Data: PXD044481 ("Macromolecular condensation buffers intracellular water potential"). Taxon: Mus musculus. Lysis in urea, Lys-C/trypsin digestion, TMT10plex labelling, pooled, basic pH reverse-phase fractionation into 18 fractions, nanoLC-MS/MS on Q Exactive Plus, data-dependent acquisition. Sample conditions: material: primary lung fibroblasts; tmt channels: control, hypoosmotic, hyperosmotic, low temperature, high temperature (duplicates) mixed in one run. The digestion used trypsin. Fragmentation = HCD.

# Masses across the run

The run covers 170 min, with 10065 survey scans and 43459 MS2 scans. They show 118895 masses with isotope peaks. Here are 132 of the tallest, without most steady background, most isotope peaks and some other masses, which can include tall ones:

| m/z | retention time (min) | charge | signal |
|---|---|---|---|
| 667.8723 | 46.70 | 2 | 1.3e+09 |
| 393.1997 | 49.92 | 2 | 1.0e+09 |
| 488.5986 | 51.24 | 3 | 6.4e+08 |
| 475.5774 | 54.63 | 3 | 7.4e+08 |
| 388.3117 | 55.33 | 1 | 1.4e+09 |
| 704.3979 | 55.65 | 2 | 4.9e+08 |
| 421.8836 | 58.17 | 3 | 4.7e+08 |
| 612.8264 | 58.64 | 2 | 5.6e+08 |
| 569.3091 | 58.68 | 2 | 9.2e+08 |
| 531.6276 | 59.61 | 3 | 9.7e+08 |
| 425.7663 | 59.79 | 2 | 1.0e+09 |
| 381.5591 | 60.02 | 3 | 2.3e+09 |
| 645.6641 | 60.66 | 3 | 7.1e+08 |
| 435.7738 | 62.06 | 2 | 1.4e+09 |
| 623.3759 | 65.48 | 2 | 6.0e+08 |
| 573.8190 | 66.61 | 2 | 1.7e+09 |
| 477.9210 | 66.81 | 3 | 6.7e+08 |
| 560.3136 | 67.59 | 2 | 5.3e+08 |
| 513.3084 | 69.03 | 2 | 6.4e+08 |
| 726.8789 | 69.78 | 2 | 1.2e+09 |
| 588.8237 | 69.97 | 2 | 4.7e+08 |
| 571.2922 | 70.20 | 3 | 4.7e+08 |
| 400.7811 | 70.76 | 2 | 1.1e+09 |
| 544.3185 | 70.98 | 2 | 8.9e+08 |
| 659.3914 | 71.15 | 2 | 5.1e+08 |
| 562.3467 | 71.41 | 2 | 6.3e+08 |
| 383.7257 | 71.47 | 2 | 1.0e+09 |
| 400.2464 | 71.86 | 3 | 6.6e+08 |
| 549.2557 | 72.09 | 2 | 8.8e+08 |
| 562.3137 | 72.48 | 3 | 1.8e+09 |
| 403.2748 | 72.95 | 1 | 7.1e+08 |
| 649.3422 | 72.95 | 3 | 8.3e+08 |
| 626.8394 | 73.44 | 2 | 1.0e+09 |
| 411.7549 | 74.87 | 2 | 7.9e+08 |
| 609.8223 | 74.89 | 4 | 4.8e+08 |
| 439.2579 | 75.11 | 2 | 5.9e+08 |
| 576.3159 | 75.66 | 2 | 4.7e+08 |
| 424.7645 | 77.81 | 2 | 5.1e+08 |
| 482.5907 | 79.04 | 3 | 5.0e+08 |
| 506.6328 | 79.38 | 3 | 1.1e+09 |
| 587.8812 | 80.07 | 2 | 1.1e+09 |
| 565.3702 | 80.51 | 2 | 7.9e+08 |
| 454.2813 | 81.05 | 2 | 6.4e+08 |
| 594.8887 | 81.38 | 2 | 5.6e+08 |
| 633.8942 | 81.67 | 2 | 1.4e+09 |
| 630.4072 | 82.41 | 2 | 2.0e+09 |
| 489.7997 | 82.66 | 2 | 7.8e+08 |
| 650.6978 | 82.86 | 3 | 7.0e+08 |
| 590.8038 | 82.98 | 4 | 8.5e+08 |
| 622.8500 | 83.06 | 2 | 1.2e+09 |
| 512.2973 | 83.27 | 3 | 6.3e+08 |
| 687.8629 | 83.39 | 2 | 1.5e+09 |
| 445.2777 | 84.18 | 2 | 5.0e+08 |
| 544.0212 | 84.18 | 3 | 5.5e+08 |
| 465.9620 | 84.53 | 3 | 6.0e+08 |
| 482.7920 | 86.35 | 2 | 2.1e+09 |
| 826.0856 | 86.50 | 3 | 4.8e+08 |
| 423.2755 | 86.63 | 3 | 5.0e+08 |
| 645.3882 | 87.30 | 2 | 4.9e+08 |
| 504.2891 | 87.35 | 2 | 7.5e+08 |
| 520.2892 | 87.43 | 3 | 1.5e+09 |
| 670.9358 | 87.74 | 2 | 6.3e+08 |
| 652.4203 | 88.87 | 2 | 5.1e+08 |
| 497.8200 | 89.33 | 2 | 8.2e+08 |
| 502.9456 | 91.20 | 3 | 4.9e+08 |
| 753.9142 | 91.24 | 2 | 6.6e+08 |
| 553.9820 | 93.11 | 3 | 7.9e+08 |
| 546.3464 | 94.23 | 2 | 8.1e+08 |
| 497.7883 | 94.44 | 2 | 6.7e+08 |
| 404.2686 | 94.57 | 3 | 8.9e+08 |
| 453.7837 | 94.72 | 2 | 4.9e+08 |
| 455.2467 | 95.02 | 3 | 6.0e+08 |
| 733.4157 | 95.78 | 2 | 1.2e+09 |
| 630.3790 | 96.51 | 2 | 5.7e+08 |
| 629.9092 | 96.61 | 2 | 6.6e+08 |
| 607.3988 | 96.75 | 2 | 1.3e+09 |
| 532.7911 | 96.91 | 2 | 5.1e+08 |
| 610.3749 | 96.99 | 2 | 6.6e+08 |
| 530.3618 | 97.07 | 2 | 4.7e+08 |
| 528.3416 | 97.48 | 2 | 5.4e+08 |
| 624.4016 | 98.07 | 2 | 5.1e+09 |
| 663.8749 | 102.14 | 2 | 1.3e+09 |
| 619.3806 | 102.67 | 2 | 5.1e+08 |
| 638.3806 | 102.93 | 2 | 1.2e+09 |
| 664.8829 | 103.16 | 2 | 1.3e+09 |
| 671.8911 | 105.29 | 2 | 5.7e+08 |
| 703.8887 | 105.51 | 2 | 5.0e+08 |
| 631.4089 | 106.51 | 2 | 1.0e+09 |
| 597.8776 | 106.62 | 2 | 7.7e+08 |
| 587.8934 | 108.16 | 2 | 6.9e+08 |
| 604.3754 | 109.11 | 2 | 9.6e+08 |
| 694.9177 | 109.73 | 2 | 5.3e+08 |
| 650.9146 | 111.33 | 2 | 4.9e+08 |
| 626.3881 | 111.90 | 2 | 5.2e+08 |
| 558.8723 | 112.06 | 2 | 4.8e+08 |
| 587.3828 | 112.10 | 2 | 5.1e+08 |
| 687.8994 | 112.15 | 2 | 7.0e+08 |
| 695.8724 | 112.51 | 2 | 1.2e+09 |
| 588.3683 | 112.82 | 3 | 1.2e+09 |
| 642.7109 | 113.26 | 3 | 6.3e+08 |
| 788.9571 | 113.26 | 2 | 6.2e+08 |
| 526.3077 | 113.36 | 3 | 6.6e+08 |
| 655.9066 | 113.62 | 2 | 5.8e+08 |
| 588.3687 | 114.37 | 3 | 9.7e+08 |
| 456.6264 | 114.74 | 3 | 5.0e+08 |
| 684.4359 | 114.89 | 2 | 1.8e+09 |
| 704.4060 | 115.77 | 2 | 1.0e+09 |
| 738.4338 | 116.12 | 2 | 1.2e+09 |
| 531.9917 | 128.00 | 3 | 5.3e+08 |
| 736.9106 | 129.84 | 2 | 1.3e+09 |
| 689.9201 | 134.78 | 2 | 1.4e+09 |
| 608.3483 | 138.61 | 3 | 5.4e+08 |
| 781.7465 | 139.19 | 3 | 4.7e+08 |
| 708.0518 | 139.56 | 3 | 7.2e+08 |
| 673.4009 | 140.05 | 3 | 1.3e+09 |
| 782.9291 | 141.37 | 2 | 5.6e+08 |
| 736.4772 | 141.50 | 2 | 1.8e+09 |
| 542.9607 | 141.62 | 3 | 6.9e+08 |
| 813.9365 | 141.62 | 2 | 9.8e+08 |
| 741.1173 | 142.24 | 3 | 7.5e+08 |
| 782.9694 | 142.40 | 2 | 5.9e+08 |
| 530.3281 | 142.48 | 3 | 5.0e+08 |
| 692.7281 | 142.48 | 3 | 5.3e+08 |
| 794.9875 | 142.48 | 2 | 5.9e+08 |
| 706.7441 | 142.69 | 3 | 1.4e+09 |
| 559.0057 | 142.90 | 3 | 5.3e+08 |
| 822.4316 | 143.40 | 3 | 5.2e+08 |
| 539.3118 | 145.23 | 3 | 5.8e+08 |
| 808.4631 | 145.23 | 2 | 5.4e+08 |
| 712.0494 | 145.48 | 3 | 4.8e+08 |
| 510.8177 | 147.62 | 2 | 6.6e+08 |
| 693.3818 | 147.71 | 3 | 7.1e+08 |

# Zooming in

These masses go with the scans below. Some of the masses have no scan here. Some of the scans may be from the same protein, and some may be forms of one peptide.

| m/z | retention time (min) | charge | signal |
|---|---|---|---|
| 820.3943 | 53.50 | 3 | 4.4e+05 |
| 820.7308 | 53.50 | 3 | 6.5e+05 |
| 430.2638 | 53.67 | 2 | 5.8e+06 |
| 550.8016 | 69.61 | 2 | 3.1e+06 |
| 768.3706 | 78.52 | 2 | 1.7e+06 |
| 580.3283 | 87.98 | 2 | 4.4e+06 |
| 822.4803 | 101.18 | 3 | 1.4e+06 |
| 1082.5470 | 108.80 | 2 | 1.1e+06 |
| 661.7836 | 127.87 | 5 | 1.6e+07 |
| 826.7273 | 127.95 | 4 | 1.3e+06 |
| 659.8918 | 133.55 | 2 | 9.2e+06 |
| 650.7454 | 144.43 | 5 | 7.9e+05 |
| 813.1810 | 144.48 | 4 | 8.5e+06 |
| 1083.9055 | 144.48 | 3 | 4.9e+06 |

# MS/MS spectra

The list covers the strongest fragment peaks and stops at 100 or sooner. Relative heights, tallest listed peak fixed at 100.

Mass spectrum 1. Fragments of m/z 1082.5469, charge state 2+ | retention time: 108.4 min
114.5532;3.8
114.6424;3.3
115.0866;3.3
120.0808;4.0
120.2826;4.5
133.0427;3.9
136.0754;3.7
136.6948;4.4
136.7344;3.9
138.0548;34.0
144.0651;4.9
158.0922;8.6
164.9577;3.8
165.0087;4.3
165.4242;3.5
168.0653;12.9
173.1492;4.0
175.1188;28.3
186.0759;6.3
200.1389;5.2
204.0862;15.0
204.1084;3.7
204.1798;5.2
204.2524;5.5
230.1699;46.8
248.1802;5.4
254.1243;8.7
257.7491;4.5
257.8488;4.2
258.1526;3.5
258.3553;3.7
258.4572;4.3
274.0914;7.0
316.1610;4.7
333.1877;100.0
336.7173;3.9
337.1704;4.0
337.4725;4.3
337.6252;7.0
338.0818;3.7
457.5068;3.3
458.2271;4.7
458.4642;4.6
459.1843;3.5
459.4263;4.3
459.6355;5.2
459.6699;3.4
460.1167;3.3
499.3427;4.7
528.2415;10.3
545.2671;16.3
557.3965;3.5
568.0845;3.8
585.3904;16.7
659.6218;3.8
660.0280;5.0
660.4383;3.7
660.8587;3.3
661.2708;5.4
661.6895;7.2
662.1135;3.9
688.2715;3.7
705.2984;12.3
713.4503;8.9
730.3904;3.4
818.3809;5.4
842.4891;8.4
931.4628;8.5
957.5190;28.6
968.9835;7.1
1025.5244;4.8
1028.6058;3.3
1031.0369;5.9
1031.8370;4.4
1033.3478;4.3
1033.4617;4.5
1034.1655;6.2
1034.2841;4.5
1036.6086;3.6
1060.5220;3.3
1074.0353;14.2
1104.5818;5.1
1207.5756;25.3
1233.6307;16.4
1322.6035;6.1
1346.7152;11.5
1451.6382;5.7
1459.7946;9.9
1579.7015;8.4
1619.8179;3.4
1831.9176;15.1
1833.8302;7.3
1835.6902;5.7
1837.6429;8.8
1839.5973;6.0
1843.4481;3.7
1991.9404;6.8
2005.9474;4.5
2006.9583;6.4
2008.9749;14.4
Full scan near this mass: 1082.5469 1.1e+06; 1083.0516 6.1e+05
Matches:
  NLK(tmt)QEDFELLC(cam)PDGTR: 99%
Labelled peaks: y3 = 333.1877, tag ion = 230.1699, b6 = 957.5190, y1 = 175.1188, y10 = 1207.5756, b3 = 585.3904, b8 = 1233.6307, y5 = 545.2671, b13 = 1831.9176, parent-17^2 = 1074.0353, y6 = 705.2984, b9 = 1346.7152, y5-17 = 528.2415, b10 = 1459.7946, b4 = 713.4503, y1-17 = 158.0922, y8 = 931.4628, b5 = 842.4891, y13 = 1579.7015, y14^2 = 968.9835, y11 = 1322.6035, y12 = 1451.6382, y7 = 818.3809, a2 = 200.1389, b7 = 1104.5818, y15^2 = 1025.5244, y3-17 = 316.1610, F immonium = 120.0808, C(cam) immonium = 133.0427, y6-17 = 688.2715, a3 = 557.3965, y2-18 = 258.1526, b11 = 1619.8179, internal K(tmt)QED = 730.3904

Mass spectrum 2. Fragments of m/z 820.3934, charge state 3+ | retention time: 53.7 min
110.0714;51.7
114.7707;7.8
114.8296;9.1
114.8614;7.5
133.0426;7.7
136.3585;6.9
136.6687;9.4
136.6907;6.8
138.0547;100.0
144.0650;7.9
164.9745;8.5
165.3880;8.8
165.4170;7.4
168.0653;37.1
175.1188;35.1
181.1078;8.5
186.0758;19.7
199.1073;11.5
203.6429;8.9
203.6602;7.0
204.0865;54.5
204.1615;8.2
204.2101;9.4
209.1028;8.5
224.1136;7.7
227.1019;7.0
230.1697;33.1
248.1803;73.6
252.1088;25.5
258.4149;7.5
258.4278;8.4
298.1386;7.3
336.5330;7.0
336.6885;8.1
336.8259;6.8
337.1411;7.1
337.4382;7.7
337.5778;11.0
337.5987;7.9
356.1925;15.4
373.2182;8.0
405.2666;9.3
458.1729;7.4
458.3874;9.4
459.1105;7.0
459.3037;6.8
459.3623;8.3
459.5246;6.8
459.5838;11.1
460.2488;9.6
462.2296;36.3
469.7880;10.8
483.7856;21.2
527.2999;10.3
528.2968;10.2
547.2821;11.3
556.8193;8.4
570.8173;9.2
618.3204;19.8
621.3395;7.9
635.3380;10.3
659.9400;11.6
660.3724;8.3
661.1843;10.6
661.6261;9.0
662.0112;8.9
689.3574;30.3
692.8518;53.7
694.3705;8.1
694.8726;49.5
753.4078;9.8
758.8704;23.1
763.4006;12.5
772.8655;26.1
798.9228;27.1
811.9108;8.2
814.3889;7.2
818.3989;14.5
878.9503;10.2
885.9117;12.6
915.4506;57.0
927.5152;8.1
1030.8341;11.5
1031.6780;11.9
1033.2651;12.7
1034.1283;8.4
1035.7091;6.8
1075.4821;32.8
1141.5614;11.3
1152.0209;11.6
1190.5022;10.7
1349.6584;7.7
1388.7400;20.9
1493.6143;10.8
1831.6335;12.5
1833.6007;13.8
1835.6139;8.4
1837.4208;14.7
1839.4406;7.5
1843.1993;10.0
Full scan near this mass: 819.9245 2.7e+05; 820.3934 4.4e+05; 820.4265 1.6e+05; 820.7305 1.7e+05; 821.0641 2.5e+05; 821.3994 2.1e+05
Matches:
  (tmt)-K(tmt)SYESSEDC(cam)PEAASSPTR: 99%
Labelled peaks: y9 = 915.4506, b8^2 = 692.8518, y1 = 175.1188, tag ion = 230.1697, y10 = 1075.4821, y7 = 689.3574, b9^2 = 772.8655, b4^2 = 483.7856, y6 = 618.3204, y3-17 = 356.1925, y8 = 818.3989, b11^2 = 885.9117, y5 = 547.2821, y14 = 1493.6143, y11 = 1190.5022, b5^2 = 527.2999, b7^2 = 635.3380, y4 = 460.2488, b6^2 = 570.8173, y3 = 373.2182, C(cam) immonium = 133.0426, internal C(cam)PEA = 458.1729, internal PEA = 298.1386, parent-18^3 = 814.3889

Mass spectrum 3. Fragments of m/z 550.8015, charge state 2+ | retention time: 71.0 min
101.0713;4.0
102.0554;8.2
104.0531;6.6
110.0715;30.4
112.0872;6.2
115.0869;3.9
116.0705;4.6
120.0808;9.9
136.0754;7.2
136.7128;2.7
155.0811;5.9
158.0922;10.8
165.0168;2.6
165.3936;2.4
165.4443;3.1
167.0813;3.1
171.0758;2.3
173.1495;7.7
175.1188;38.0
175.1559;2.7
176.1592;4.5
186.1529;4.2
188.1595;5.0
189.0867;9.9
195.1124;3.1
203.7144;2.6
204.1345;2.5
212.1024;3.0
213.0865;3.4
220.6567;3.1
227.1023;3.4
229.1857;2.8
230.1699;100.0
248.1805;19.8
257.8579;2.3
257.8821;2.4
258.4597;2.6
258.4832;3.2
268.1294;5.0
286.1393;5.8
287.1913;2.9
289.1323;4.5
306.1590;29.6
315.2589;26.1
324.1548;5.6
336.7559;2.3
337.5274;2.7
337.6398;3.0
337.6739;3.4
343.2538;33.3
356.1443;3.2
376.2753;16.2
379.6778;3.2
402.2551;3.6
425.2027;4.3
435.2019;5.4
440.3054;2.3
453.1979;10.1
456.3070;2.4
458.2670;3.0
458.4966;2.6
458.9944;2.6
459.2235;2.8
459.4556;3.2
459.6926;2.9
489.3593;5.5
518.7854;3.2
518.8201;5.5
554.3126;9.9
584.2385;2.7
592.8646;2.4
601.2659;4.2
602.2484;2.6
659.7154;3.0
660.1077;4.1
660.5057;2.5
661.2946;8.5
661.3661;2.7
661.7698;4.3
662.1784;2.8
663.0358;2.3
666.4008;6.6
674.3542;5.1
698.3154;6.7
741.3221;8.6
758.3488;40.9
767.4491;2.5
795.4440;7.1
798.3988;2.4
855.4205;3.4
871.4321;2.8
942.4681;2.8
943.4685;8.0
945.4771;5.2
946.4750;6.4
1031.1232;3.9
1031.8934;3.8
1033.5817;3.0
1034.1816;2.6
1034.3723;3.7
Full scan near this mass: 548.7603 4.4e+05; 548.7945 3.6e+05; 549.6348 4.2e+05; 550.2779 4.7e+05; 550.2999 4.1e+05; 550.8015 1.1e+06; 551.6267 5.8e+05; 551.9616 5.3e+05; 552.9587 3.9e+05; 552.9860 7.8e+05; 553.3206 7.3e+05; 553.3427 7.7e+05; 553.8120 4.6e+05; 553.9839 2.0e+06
Matches:
  (tmt)-IPPEEMR: 75%
  (tmt)-LPPEEMR: 15%
Labelled peaks under the best match: tag ion = 230.1699, y6 = 758.3488, y1 = 175.1188, b1 = 343.2538, y2 = 306.1590, a1 = 315.2589, y1-17 = 158.0922, internal PPEE = 453.1979, y6-17 = 741.3221, y5 = 661.2946, E immonium = 102.0554, b5 = 795.4440, b4 = 666.4008, M immonium = 104.0531, R-17 immonium = 112.0872, internal PPE = 324.1548, y3 = 435.2019, y2-17 = 289.1323, internal PEE = 356.1443, y6^2 = 379.6778, internal PPEEM = 584.2385, a5 = 767.4491, b2 = 440.3054

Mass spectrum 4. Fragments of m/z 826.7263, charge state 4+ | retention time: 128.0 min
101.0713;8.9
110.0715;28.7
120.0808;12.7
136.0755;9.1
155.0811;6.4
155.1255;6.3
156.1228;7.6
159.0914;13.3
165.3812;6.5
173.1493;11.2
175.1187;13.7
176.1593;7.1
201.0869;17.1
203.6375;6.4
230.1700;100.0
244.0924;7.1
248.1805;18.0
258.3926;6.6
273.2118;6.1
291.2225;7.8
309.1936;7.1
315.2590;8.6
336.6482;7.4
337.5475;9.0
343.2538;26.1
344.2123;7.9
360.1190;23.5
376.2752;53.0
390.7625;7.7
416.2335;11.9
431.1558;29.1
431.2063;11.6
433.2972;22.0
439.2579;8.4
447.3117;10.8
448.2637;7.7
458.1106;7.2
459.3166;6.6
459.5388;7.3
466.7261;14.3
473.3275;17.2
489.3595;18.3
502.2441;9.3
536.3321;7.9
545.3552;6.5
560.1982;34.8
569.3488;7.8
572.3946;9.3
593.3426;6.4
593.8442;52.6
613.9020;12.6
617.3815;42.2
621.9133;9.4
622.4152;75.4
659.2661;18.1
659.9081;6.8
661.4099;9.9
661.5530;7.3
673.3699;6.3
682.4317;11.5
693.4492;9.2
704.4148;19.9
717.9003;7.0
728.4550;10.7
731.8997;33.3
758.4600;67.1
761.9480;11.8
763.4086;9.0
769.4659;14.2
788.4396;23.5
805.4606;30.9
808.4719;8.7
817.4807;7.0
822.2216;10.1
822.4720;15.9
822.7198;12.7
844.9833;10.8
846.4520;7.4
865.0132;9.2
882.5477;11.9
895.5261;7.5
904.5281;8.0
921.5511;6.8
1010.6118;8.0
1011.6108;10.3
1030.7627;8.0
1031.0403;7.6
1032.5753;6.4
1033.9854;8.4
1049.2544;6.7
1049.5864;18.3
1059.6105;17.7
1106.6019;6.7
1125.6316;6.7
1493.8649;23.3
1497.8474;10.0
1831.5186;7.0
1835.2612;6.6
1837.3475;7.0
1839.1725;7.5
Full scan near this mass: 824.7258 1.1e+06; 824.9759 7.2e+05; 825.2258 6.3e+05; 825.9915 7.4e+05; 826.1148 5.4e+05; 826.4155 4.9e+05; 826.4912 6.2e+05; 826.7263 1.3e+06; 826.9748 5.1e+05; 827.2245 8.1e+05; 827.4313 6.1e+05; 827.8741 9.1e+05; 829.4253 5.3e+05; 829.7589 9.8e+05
Matches:
  (tmt)-NLK(tmt)QEDFELLC(cam)PDGTRK(tmt)PVK(tmt): 99%
Labelled peaks: tag ion = 230.1700, y7^2 = 622.4152, y1 = 376.2752, b6^2 = 593.8442, b8^2 = 731.8997, b9^2 = 788.4396, y14^2 = 1059.6105, parent-17^4 = 822.4720, F immonium = 120.0808, parent-17^4 M+1 = 822.7198, y7-17^2 = 613.9020, b10^2 = 844.9833, y9^2 = 728.4550, parent-18^4 = 822.2216, y3 = 572.3946, y11^2 = 865.0132, Q immonium = 101.0713, y10^2 = 808.4719, b1 = 344.2123, b5^2 = 536.3321, b13^2 = 1031.0403, y12^2 = 921.5511

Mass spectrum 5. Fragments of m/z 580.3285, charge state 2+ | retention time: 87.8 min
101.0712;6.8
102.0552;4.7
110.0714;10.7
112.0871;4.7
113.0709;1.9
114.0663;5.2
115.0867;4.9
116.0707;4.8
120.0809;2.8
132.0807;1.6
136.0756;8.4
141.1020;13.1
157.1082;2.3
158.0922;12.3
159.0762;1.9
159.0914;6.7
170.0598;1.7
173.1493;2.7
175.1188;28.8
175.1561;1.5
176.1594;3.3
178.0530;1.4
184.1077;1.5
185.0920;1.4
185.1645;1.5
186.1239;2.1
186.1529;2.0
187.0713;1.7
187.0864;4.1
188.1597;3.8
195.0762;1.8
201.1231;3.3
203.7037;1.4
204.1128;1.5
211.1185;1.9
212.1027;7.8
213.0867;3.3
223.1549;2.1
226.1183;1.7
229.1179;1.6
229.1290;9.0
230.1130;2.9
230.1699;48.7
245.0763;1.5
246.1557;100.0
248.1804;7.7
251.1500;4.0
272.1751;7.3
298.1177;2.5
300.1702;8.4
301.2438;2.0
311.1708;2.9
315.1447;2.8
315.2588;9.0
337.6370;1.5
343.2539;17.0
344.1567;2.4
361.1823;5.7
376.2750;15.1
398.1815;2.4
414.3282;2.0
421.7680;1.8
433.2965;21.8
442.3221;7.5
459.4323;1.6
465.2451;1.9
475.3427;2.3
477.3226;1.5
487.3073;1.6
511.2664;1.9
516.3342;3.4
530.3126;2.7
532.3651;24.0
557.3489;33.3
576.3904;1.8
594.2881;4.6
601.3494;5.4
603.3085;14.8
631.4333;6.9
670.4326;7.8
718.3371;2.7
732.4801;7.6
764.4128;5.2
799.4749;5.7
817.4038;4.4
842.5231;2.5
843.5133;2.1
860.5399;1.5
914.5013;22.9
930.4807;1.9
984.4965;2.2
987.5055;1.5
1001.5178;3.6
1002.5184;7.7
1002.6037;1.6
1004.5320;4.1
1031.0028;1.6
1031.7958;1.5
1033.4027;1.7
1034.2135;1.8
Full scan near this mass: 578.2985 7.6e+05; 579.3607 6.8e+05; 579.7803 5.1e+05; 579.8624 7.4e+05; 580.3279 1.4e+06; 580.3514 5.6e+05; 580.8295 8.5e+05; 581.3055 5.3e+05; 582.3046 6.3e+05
Matches:
  (tmt)-LVDIEDAR: 99%
Labelled peaks: y2 = 246.1557, tag ion = 230.1699, b3 = 557.3489, y1 = 175.1188, b6 = 914.5013, b1 = 343.2539, y5 = 603.3085, y1-17 = 158.0922, y2-17 = 229.1290, a1 = 315.2588, b4 = 670.4326, b2 = 442.3221, y3 = 361.1823, b5 = 799.4749, R-17 immonium = 112.0871, E immonium = 102.0552, y7 = 817.4038, internal DI-28 = 201.1231, y6 = 718.3371, y3-17 = 344.1567, y1-18 = 157.1082, a2 = 414.3282, internal DA-28 = 159.0762, internal DA = 187.0713, internal DI = 229.1179, internal ED = 245.0763

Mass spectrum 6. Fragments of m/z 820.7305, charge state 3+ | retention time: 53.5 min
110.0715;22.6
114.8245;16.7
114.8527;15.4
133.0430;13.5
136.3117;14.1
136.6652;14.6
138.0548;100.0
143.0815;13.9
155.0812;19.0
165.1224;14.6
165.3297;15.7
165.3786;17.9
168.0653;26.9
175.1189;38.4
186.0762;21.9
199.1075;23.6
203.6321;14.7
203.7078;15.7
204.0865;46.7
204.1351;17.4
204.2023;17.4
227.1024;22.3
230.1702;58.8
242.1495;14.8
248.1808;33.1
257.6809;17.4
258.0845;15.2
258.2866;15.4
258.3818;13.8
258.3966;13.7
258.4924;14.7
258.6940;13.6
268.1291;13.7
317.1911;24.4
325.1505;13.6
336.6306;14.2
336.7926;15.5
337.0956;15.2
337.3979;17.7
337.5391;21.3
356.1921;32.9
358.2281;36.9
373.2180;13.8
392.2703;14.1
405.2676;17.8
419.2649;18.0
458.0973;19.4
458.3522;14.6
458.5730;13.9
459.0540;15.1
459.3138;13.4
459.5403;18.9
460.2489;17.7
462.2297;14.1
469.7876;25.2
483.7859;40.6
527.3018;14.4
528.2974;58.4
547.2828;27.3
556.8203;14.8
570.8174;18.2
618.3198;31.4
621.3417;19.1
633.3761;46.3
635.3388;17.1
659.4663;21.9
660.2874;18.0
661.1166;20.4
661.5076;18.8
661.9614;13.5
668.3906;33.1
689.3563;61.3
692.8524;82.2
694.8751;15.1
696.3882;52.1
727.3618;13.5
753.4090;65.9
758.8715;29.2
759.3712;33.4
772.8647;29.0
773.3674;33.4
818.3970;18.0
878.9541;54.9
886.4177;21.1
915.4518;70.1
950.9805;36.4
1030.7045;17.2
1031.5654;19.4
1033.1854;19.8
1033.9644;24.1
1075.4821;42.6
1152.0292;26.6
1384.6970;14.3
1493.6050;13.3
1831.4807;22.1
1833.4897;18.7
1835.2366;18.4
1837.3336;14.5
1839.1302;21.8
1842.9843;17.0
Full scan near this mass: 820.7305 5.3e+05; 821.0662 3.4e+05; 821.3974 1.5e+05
Matches:
  (tmt)-K(tmt)SYESSEDC(cam)PEAASSPTR picked at isotope +1: 99%
Labelled peaks: b8^2 = 692.8524, y9 = 915.4518, y7 = 689.3563, tag ion = 230.1702, y10 = 1075.4821, b4^2 = 483.7859, y1 = 175.1189, b9^2 M+1 = 773.3674, y3-17 = 356.1921, y6 = 618.3198, b9^2 = 772.8647, y5 = 547.2828, b6^2 = 570.8174, b3^2 = 419.2649, y8 = 818.3970, y4 = 460.2489, b7^2 = 635.3388, b5^2 = 527.3018, b8 = 1384.6970, y3 = 373.2180, C(cam) immonium = 133.0430, y14 = 1493.6050

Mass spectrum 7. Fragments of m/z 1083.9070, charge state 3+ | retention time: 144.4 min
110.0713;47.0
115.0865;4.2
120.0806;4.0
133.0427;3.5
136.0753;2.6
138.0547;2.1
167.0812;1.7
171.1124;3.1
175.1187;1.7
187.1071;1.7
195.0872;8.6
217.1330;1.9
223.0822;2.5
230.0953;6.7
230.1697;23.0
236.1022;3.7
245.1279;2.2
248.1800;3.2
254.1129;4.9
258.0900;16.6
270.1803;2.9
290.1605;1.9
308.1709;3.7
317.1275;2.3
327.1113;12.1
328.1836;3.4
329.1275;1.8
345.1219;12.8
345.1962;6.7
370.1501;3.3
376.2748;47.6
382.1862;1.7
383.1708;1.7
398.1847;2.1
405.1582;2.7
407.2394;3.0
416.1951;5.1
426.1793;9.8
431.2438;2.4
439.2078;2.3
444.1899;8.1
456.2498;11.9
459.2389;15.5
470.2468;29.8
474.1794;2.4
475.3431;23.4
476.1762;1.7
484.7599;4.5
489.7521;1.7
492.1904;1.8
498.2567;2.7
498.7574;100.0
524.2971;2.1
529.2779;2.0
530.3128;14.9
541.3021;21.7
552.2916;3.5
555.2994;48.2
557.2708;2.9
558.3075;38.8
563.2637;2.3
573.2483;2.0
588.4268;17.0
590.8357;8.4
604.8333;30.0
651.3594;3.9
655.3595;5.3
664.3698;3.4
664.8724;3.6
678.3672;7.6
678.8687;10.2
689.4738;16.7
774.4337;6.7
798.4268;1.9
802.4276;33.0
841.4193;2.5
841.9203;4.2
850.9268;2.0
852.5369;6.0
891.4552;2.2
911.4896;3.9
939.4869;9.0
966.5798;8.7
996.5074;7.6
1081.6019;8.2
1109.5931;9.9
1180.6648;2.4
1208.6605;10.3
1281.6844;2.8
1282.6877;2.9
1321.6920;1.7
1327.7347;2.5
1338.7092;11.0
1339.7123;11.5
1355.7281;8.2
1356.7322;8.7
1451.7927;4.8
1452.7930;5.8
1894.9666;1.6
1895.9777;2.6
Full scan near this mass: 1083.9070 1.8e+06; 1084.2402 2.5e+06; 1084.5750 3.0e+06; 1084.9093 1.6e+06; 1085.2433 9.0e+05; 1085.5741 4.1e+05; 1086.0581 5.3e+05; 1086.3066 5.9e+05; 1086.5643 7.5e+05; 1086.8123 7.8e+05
Matches:
  (tmt)-DNVPFHGLVFPC(cam)SVLGAEDNYTLVK(tmt): 99%
Labelled peaks: b7^2 = 498.7574, b8^2 = 555.2994, y1 = 376.2748, H immonium = 110.0713, b3 = 558.3075, b5 = 802.4276, b9^2 = 604.8333, b6^2 = 470.2468, y2 = 475.3431, tag ion = 230.1697, y7^2 = 541.3021, y3 = 588.4268, y4 = 689.4738, internal PC(cam) = 258.0900, b2 = 459.2389, a3 = 530.3128, internal PC(cam)S = 345.1219, internal PC(cam)S-18 = 327.1113, y10 M+1 = 1339.7123, y10 = 1338.7092, b9 = 1208.6605, b10^2 M+1 = 678.8687, b8 = 1109.5931, b6 = 939.4869, y6 = 966.5798, b10 M+1 = 1356.7322, internal HG = 195.0872, y7 = 1081.6019, b10 = 1355.7281, internal PC(cam)SV = 444.1899, b10^2 = 678.3672, b7 = 996.5074, internal PC(cam)-28 = 230.0953, a5 = 774.4337, b1 = 345.1962, y5 = 852.5369, b11 = 1452.7930, b4 = 655.3595, y11 = 1451.7927, b13-18^2 M+1 = 841.9203, F immonium = 120.0806, internal PFHGLV = 651.3594, a6 = 911.4896, internal HGL = 308.1709, C(cam) immonium = 133.0427, internal PFHGL = 552.2916, internal GL = 171.1124, internal HGLV = 407.2394, internal GLV = 270.1803, internal PC(cam)SVL = 557.2708, y9 M+1 = 1282.6877, y9 = 1281.6844, internal FPC(cam) = 405.1582, Y immonium = 136.0753, y15 M+1 = 1895.9777, a10 = 1327.7347, b13-18^2 = 841.4193, a9 = 1180.6648, a2 = 431.2438, internal PFHG = 439.2078, internal PF = 245.1279, internal PF-28 = 217.1330, internal FPC(cam)S = 492.1904, internal PFH = 382.1862, internal SV = 187.1071, y10-17 = 1321.6920, b7-18^2 = 489.7521, y15 = 1894.9666

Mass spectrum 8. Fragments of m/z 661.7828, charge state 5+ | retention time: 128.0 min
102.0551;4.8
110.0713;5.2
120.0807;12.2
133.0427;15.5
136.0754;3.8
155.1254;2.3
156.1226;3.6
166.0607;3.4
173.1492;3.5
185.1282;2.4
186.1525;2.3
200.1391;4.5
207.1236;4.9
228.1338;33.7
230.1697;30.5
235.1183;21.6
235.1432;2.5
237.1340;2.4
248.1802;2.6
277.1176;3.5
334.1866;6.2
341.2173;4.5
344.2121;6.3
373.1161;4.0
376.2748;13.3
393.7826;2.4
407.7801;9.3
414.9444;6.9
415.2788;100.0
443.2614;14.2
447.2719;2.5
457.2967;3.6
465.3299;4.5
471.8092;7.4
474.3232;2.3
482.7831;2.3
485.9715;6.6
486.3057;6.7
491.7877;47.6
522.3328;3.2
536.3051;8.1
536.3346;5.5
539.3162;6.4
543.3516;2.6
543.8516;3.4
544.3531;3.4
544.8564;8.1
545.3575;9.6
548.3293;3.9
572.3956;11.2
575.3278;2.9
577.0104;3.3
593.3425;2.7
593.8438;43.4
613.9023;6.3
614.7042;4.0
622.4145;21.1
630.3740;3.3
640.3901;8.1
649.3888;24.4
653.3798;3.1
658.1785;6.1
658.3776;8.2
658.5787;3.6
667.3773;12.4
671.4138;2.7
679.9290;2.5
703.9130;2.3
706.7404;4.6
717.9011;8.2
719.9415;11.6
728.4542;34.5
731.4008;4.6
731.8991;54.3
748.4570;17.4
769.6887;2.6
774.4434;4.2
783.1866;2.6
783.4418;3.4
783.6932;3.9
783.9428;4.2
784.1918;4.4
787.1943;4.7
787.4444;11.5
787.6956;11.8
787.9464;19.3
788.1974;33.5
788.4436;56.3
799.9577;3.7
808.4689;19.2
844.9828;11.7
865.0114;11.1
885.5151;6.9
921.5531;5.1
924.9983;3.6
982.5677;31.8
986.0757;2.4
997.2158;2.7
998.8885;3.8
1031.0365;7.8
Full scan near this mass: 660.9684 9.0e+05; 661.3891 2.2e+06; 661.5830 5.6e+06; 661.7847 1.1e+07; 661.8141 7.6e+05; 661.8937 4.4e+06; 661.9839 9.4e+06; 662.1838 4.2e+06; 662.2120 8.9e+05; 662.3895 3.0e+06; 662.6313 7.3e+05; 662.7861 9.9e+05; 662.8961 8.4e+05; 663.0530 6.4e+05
Matches:
  (tmt)-NLK(tmt)QEDFELLC(cam)PDGTRK(tmt)PVK(tmt) picked at isotope +1: 99%
Labelled peaks: y7^3 = 415.2788, b9^2 = 788.4436, b8^2 = 731.8991, b6^2 = 593.8438, y9^2 = 728.4542, tag ion = 230.1697, y7^2 = 622.4145, y10^2 = 808.4689, C(cam) immonium = 133.0427, y1 = 376.2748, b7^2 = 667.3773, F immonium = 120.0807, b10^2 = 844.9828, y9-17^2 = 719.9415, y3 = 572.3956, y11^2 = 865.0114, b3^2 = 407.7801, b7-18^2 = 658.3776, b13^2 = 1031.0365, b4^2 = 471.8092, y9^3 M+1 = 486.3057, y9^3 = 485.9715, y10^3 = 539.3162, y7-17^2 = 613.9023, b1 = 344.2121, parent-17^5 = 658.1785, b5^2 = 536.3346, y12^2 = 921.5531, E immonium = 102.0551, y14^3 = 706.7404, y4^2 = 465.3299, internal C(cam)PD = 373.1161, y12^3 = 614.7042, y10-17^2 = 799.9577, b2 = 457.2967, b11^2 = 924.9983, internal FE = 277.1176, y11^3 = 577.0104, y8-17^2 = 671.4138, y8^2 = 679.9290, y13^2 = 986.0757

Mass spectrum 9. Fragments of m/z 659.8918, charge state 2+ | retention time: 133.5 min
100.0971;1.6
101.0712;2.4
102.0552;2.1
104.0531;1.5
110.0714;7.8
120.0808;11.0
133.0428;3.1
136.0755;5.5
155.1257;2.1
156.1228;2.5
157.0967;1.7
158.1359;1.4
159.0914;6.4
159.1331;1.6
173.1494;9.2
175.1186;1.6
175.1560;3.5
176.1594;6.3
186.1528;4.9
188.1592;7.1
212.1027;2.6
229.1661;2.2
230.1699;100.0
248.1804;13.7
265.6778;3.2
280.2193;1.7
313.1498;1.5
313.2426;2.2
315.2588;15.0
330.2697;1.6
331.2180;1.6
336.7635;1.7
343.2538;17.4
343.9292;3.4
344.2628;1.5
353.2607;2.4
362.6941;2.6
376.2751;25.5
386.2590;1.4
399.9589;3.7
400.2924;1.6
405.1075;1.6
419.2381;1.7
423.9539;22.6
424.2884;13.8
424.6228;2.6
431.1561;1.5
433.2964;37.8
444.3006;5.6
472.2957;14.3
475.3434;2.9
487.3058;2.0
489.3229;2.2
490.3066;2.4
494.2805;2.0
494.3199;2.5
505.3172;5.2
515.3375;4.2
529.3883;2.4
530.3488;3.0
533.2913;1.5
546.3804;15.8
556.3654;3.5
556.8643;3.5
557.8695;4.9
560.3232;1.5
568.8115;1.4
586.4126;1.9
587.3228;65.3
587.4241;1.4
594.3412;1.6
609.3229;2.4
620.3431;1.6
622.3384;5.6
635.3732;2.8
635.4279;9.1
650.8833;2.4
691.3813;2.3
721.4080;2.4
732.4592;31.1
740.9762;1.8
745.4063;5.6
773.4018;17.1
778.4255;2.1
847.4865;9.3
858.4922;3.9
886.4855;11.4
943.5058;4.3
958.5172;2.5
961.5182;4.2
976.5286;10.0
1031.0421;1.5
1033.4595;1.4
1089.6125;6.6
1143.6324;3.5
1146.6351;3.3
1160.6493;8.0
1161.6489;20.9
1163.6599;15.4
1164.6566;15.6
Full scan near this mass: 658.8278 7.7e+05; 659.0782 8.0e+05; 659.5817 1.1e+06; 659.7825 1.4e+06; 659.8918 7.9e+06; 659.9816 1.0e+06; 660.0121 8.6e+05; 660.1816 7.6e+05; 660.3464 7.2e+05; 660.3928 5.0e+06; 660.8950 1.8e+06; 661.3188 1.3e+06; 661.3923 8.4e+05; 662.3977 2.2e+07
Matches:
  (tmt)-LEDWLGK(tmt): 99%
Labelled peaks: tag ion = 230.1699, b3 = 587.3228, y2 = 433.2964, y4 = 732.4592, y1 = 376.2751, b1 = 343.2538, b4 = 773.4018, y3 = 546.3804, a1 = 315.2588, b2 = 472.2957, b5 = 886.4855, y6 = 976.5286, y5 = 847.4865, W immonium = 159.0914, a2 = 444.3006, a4 = 745.4063, b6 = 943.5058, a5 = 858.4922, y6-18 = 958.5172, parent-18^2 = 650.8833, E immonium = 102.0552, internal EDW = 431.1561

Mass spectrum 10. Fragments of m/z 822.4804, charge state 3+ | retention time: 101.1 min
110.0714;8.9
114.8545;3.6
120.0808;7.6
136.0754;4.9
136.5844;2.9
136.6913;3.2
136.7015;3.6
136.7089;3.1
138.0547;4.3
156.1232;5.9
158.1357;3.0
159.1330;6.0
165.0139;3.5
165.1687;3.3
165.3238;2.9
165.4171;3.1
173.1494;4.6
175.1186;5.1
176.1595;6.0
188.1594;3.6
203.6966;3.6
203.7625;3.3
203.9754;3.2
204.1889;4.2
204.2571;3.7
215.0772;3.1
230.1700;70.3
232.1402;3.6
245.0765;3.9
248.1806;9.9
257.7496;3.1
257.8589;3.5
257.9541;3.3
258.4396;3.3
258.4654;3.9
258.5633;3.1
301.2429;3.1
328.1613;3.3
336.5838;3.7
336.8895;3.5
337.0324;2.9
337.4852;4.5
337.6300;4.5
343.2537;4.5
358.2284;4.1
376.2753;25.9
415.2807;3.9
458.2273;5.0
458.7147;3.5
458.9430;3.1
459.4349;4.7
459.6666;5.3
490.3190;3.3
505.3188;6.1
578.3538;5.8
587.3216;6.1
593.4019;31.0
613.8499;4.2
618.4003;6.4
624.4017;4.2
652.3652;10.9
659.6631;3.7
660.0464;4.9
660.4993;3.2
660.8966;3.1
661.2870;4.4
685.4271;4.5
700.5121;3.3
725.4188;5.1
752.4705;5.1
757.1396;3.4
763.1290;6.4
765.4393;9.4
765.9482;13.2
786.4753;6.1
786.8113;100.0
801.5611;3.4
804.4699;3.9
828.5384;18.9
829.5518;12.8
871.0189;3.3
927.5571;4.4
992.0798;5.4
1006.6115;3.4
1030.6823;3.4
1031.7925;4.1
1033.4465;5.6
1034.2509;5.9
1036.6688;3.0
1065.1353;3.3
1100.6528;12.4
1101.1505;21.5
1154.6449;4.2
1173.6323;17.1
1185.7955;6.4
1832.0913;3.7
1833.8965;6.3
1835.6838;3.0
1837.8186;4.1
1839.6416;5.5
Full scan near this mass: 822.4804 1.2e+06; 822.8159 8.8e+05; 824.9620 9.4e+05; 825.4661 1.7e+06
Matches: unassigned

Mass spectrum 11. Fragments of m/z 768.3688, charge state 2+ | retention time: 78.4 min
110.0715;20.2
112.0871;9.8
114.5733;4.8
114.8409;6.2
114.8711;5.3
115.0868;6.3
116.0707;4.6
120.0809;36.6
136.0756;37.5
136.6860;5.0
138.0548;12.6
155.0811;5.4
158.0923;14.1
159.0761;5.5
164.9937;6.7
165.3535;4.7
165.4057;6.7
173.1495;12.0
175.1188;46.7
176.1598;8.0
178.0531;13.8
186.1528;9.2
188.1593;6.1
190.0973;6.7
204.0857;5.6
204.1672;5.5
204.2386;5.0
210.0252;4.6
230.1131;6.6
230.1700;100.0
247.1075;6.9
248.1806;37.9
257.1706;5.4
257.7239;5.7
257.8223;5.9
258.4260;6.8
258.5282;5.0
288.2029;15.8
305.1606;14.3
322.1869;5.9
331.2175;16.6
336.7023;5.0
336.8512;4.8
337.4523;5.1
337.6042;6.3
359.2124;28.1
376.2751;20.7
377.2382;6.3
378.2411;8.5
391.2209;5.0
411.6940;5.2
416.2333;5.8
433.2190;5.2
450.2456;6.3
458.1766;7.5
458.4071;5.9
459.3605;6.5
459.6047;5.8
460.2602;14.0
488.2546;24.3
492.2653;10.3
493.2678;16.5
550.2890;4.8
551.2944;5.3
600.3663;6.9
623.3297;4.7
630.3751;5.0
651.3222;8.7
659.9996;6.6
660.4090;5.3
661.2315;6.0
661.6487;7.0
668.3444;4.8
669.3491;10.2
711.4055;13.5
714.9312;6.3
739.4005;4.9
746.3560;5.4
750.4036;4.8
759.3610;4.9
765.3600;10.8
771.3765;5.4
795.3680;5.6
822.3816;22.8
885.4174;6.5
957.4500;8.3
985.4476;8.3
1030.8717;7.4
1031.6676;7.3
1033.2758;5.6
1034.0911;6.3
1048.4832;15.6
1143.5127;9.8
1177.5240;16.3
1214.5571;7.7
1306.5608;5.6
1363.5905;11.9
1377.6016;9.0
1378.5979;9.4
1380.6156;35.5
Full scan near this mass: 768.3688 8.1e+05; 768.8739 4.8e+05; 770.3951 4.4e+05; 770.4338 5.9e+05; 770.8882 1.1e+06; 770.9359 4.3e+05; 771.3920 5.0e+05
Matches:
  (tmt)-EEYNGYTGAFR: 99%
Labelled peaks: tag ion = 230.1700, y1 = 175.1188, Y immonium = 136.0756, F immonium = 120.0809, b1 = 359.2124, b2 = 488.2546, b5 = 822.3816, a1 = 331.2175, y10 = 1177.5240, y9 = 1048.4832, y2-17 = 305.1606, y1-17 = 158.0923, a2 = 460.2602, b4 = 765.3600, R-17 immonium = 112.0871, b8 = 1143.5127, b3 = 651.3222, a6 = 957.4500, b6 = 985.4476, b9 = 1214.5571, internal TGA = 230.1131, y8 = 885.4174, y4 = 450.2456, y2 = 322.1869, y7 = 771.3765, y5 = 551.2944, y4-17 = 433.2190, parent-18^2 = 759.3610

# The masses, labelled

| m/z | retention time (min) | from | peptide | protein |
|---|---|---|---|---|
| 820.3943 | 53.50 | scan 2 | (tmt)-K(tmt)SYESSEDC(cam)PEAASSPTR | Alkbh5 |
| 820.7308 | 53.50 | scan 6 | (tmt)-K(tmt)SYESSEDC(cam)PEAASSPTR picked at isotope +1 | Alkbh5 |
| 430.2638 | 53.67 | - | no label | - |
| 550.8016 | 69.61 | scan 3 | (tmt)-IPPEEMR (I or L uncertain) | Dync1li2 (or a close relative) |
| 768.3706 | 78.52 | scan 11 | (tmt)-EEYNGYTGAFR | Tf |
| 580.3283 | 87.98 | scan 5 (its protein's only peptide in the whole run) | (tmt)-LVDIEDAR | Slc9a8 (rests on one peptide) |
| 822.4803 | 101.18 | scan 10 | no label | - |
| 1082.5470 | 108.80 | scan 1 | NLK(tmt)QEDFELLC(cam)PDGTR | Tf |
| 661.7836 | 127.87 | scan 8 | (tmt)-NLK(tmt)QEDFELLC(cam)PDGTRK(tmt)PVK(tmt) picked at isotope +1 | Tf |
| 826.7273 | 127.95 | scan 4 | (tmt)-NLK(tmt)QEDFELLC(cam)PDGTRK(tmt)PVK(tmt) | Tf |
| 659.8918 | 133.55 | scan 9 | (tmt)-LEDWLGK(tmt) | Mars1 |
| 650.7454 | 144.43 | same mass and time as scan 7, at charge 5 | (tmt)-DNVPFHGLVFPC(cam)SVLGAEDNYTLVK(tmt) | Mars1 |
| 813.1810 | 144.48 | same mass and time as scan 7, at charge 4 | (tmt)-DNVPFHGLVFPC(cam)SVLGAEDNYTLVK(tmt) | Mars1 |
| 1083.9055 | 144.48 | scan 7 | (tmt)-DNVPFHGLVFPC(cam)SVLGAEDNYTLVK(tmt) | Mars1 |

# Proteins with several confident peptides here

- Scans 1, 4, 8 and 11: 3 peptides of Serotransferrin (Tf, Q921I1). These scans cover residues 532-542 and 573-592 of its 697 residues.
- Scans 7 and 9: 2 peptides of Methionine--tRNA ligase, cytoplasmic (Mars1, Q68FL6). These scans cover residues 463-469 and 557-581 of its 902 residues.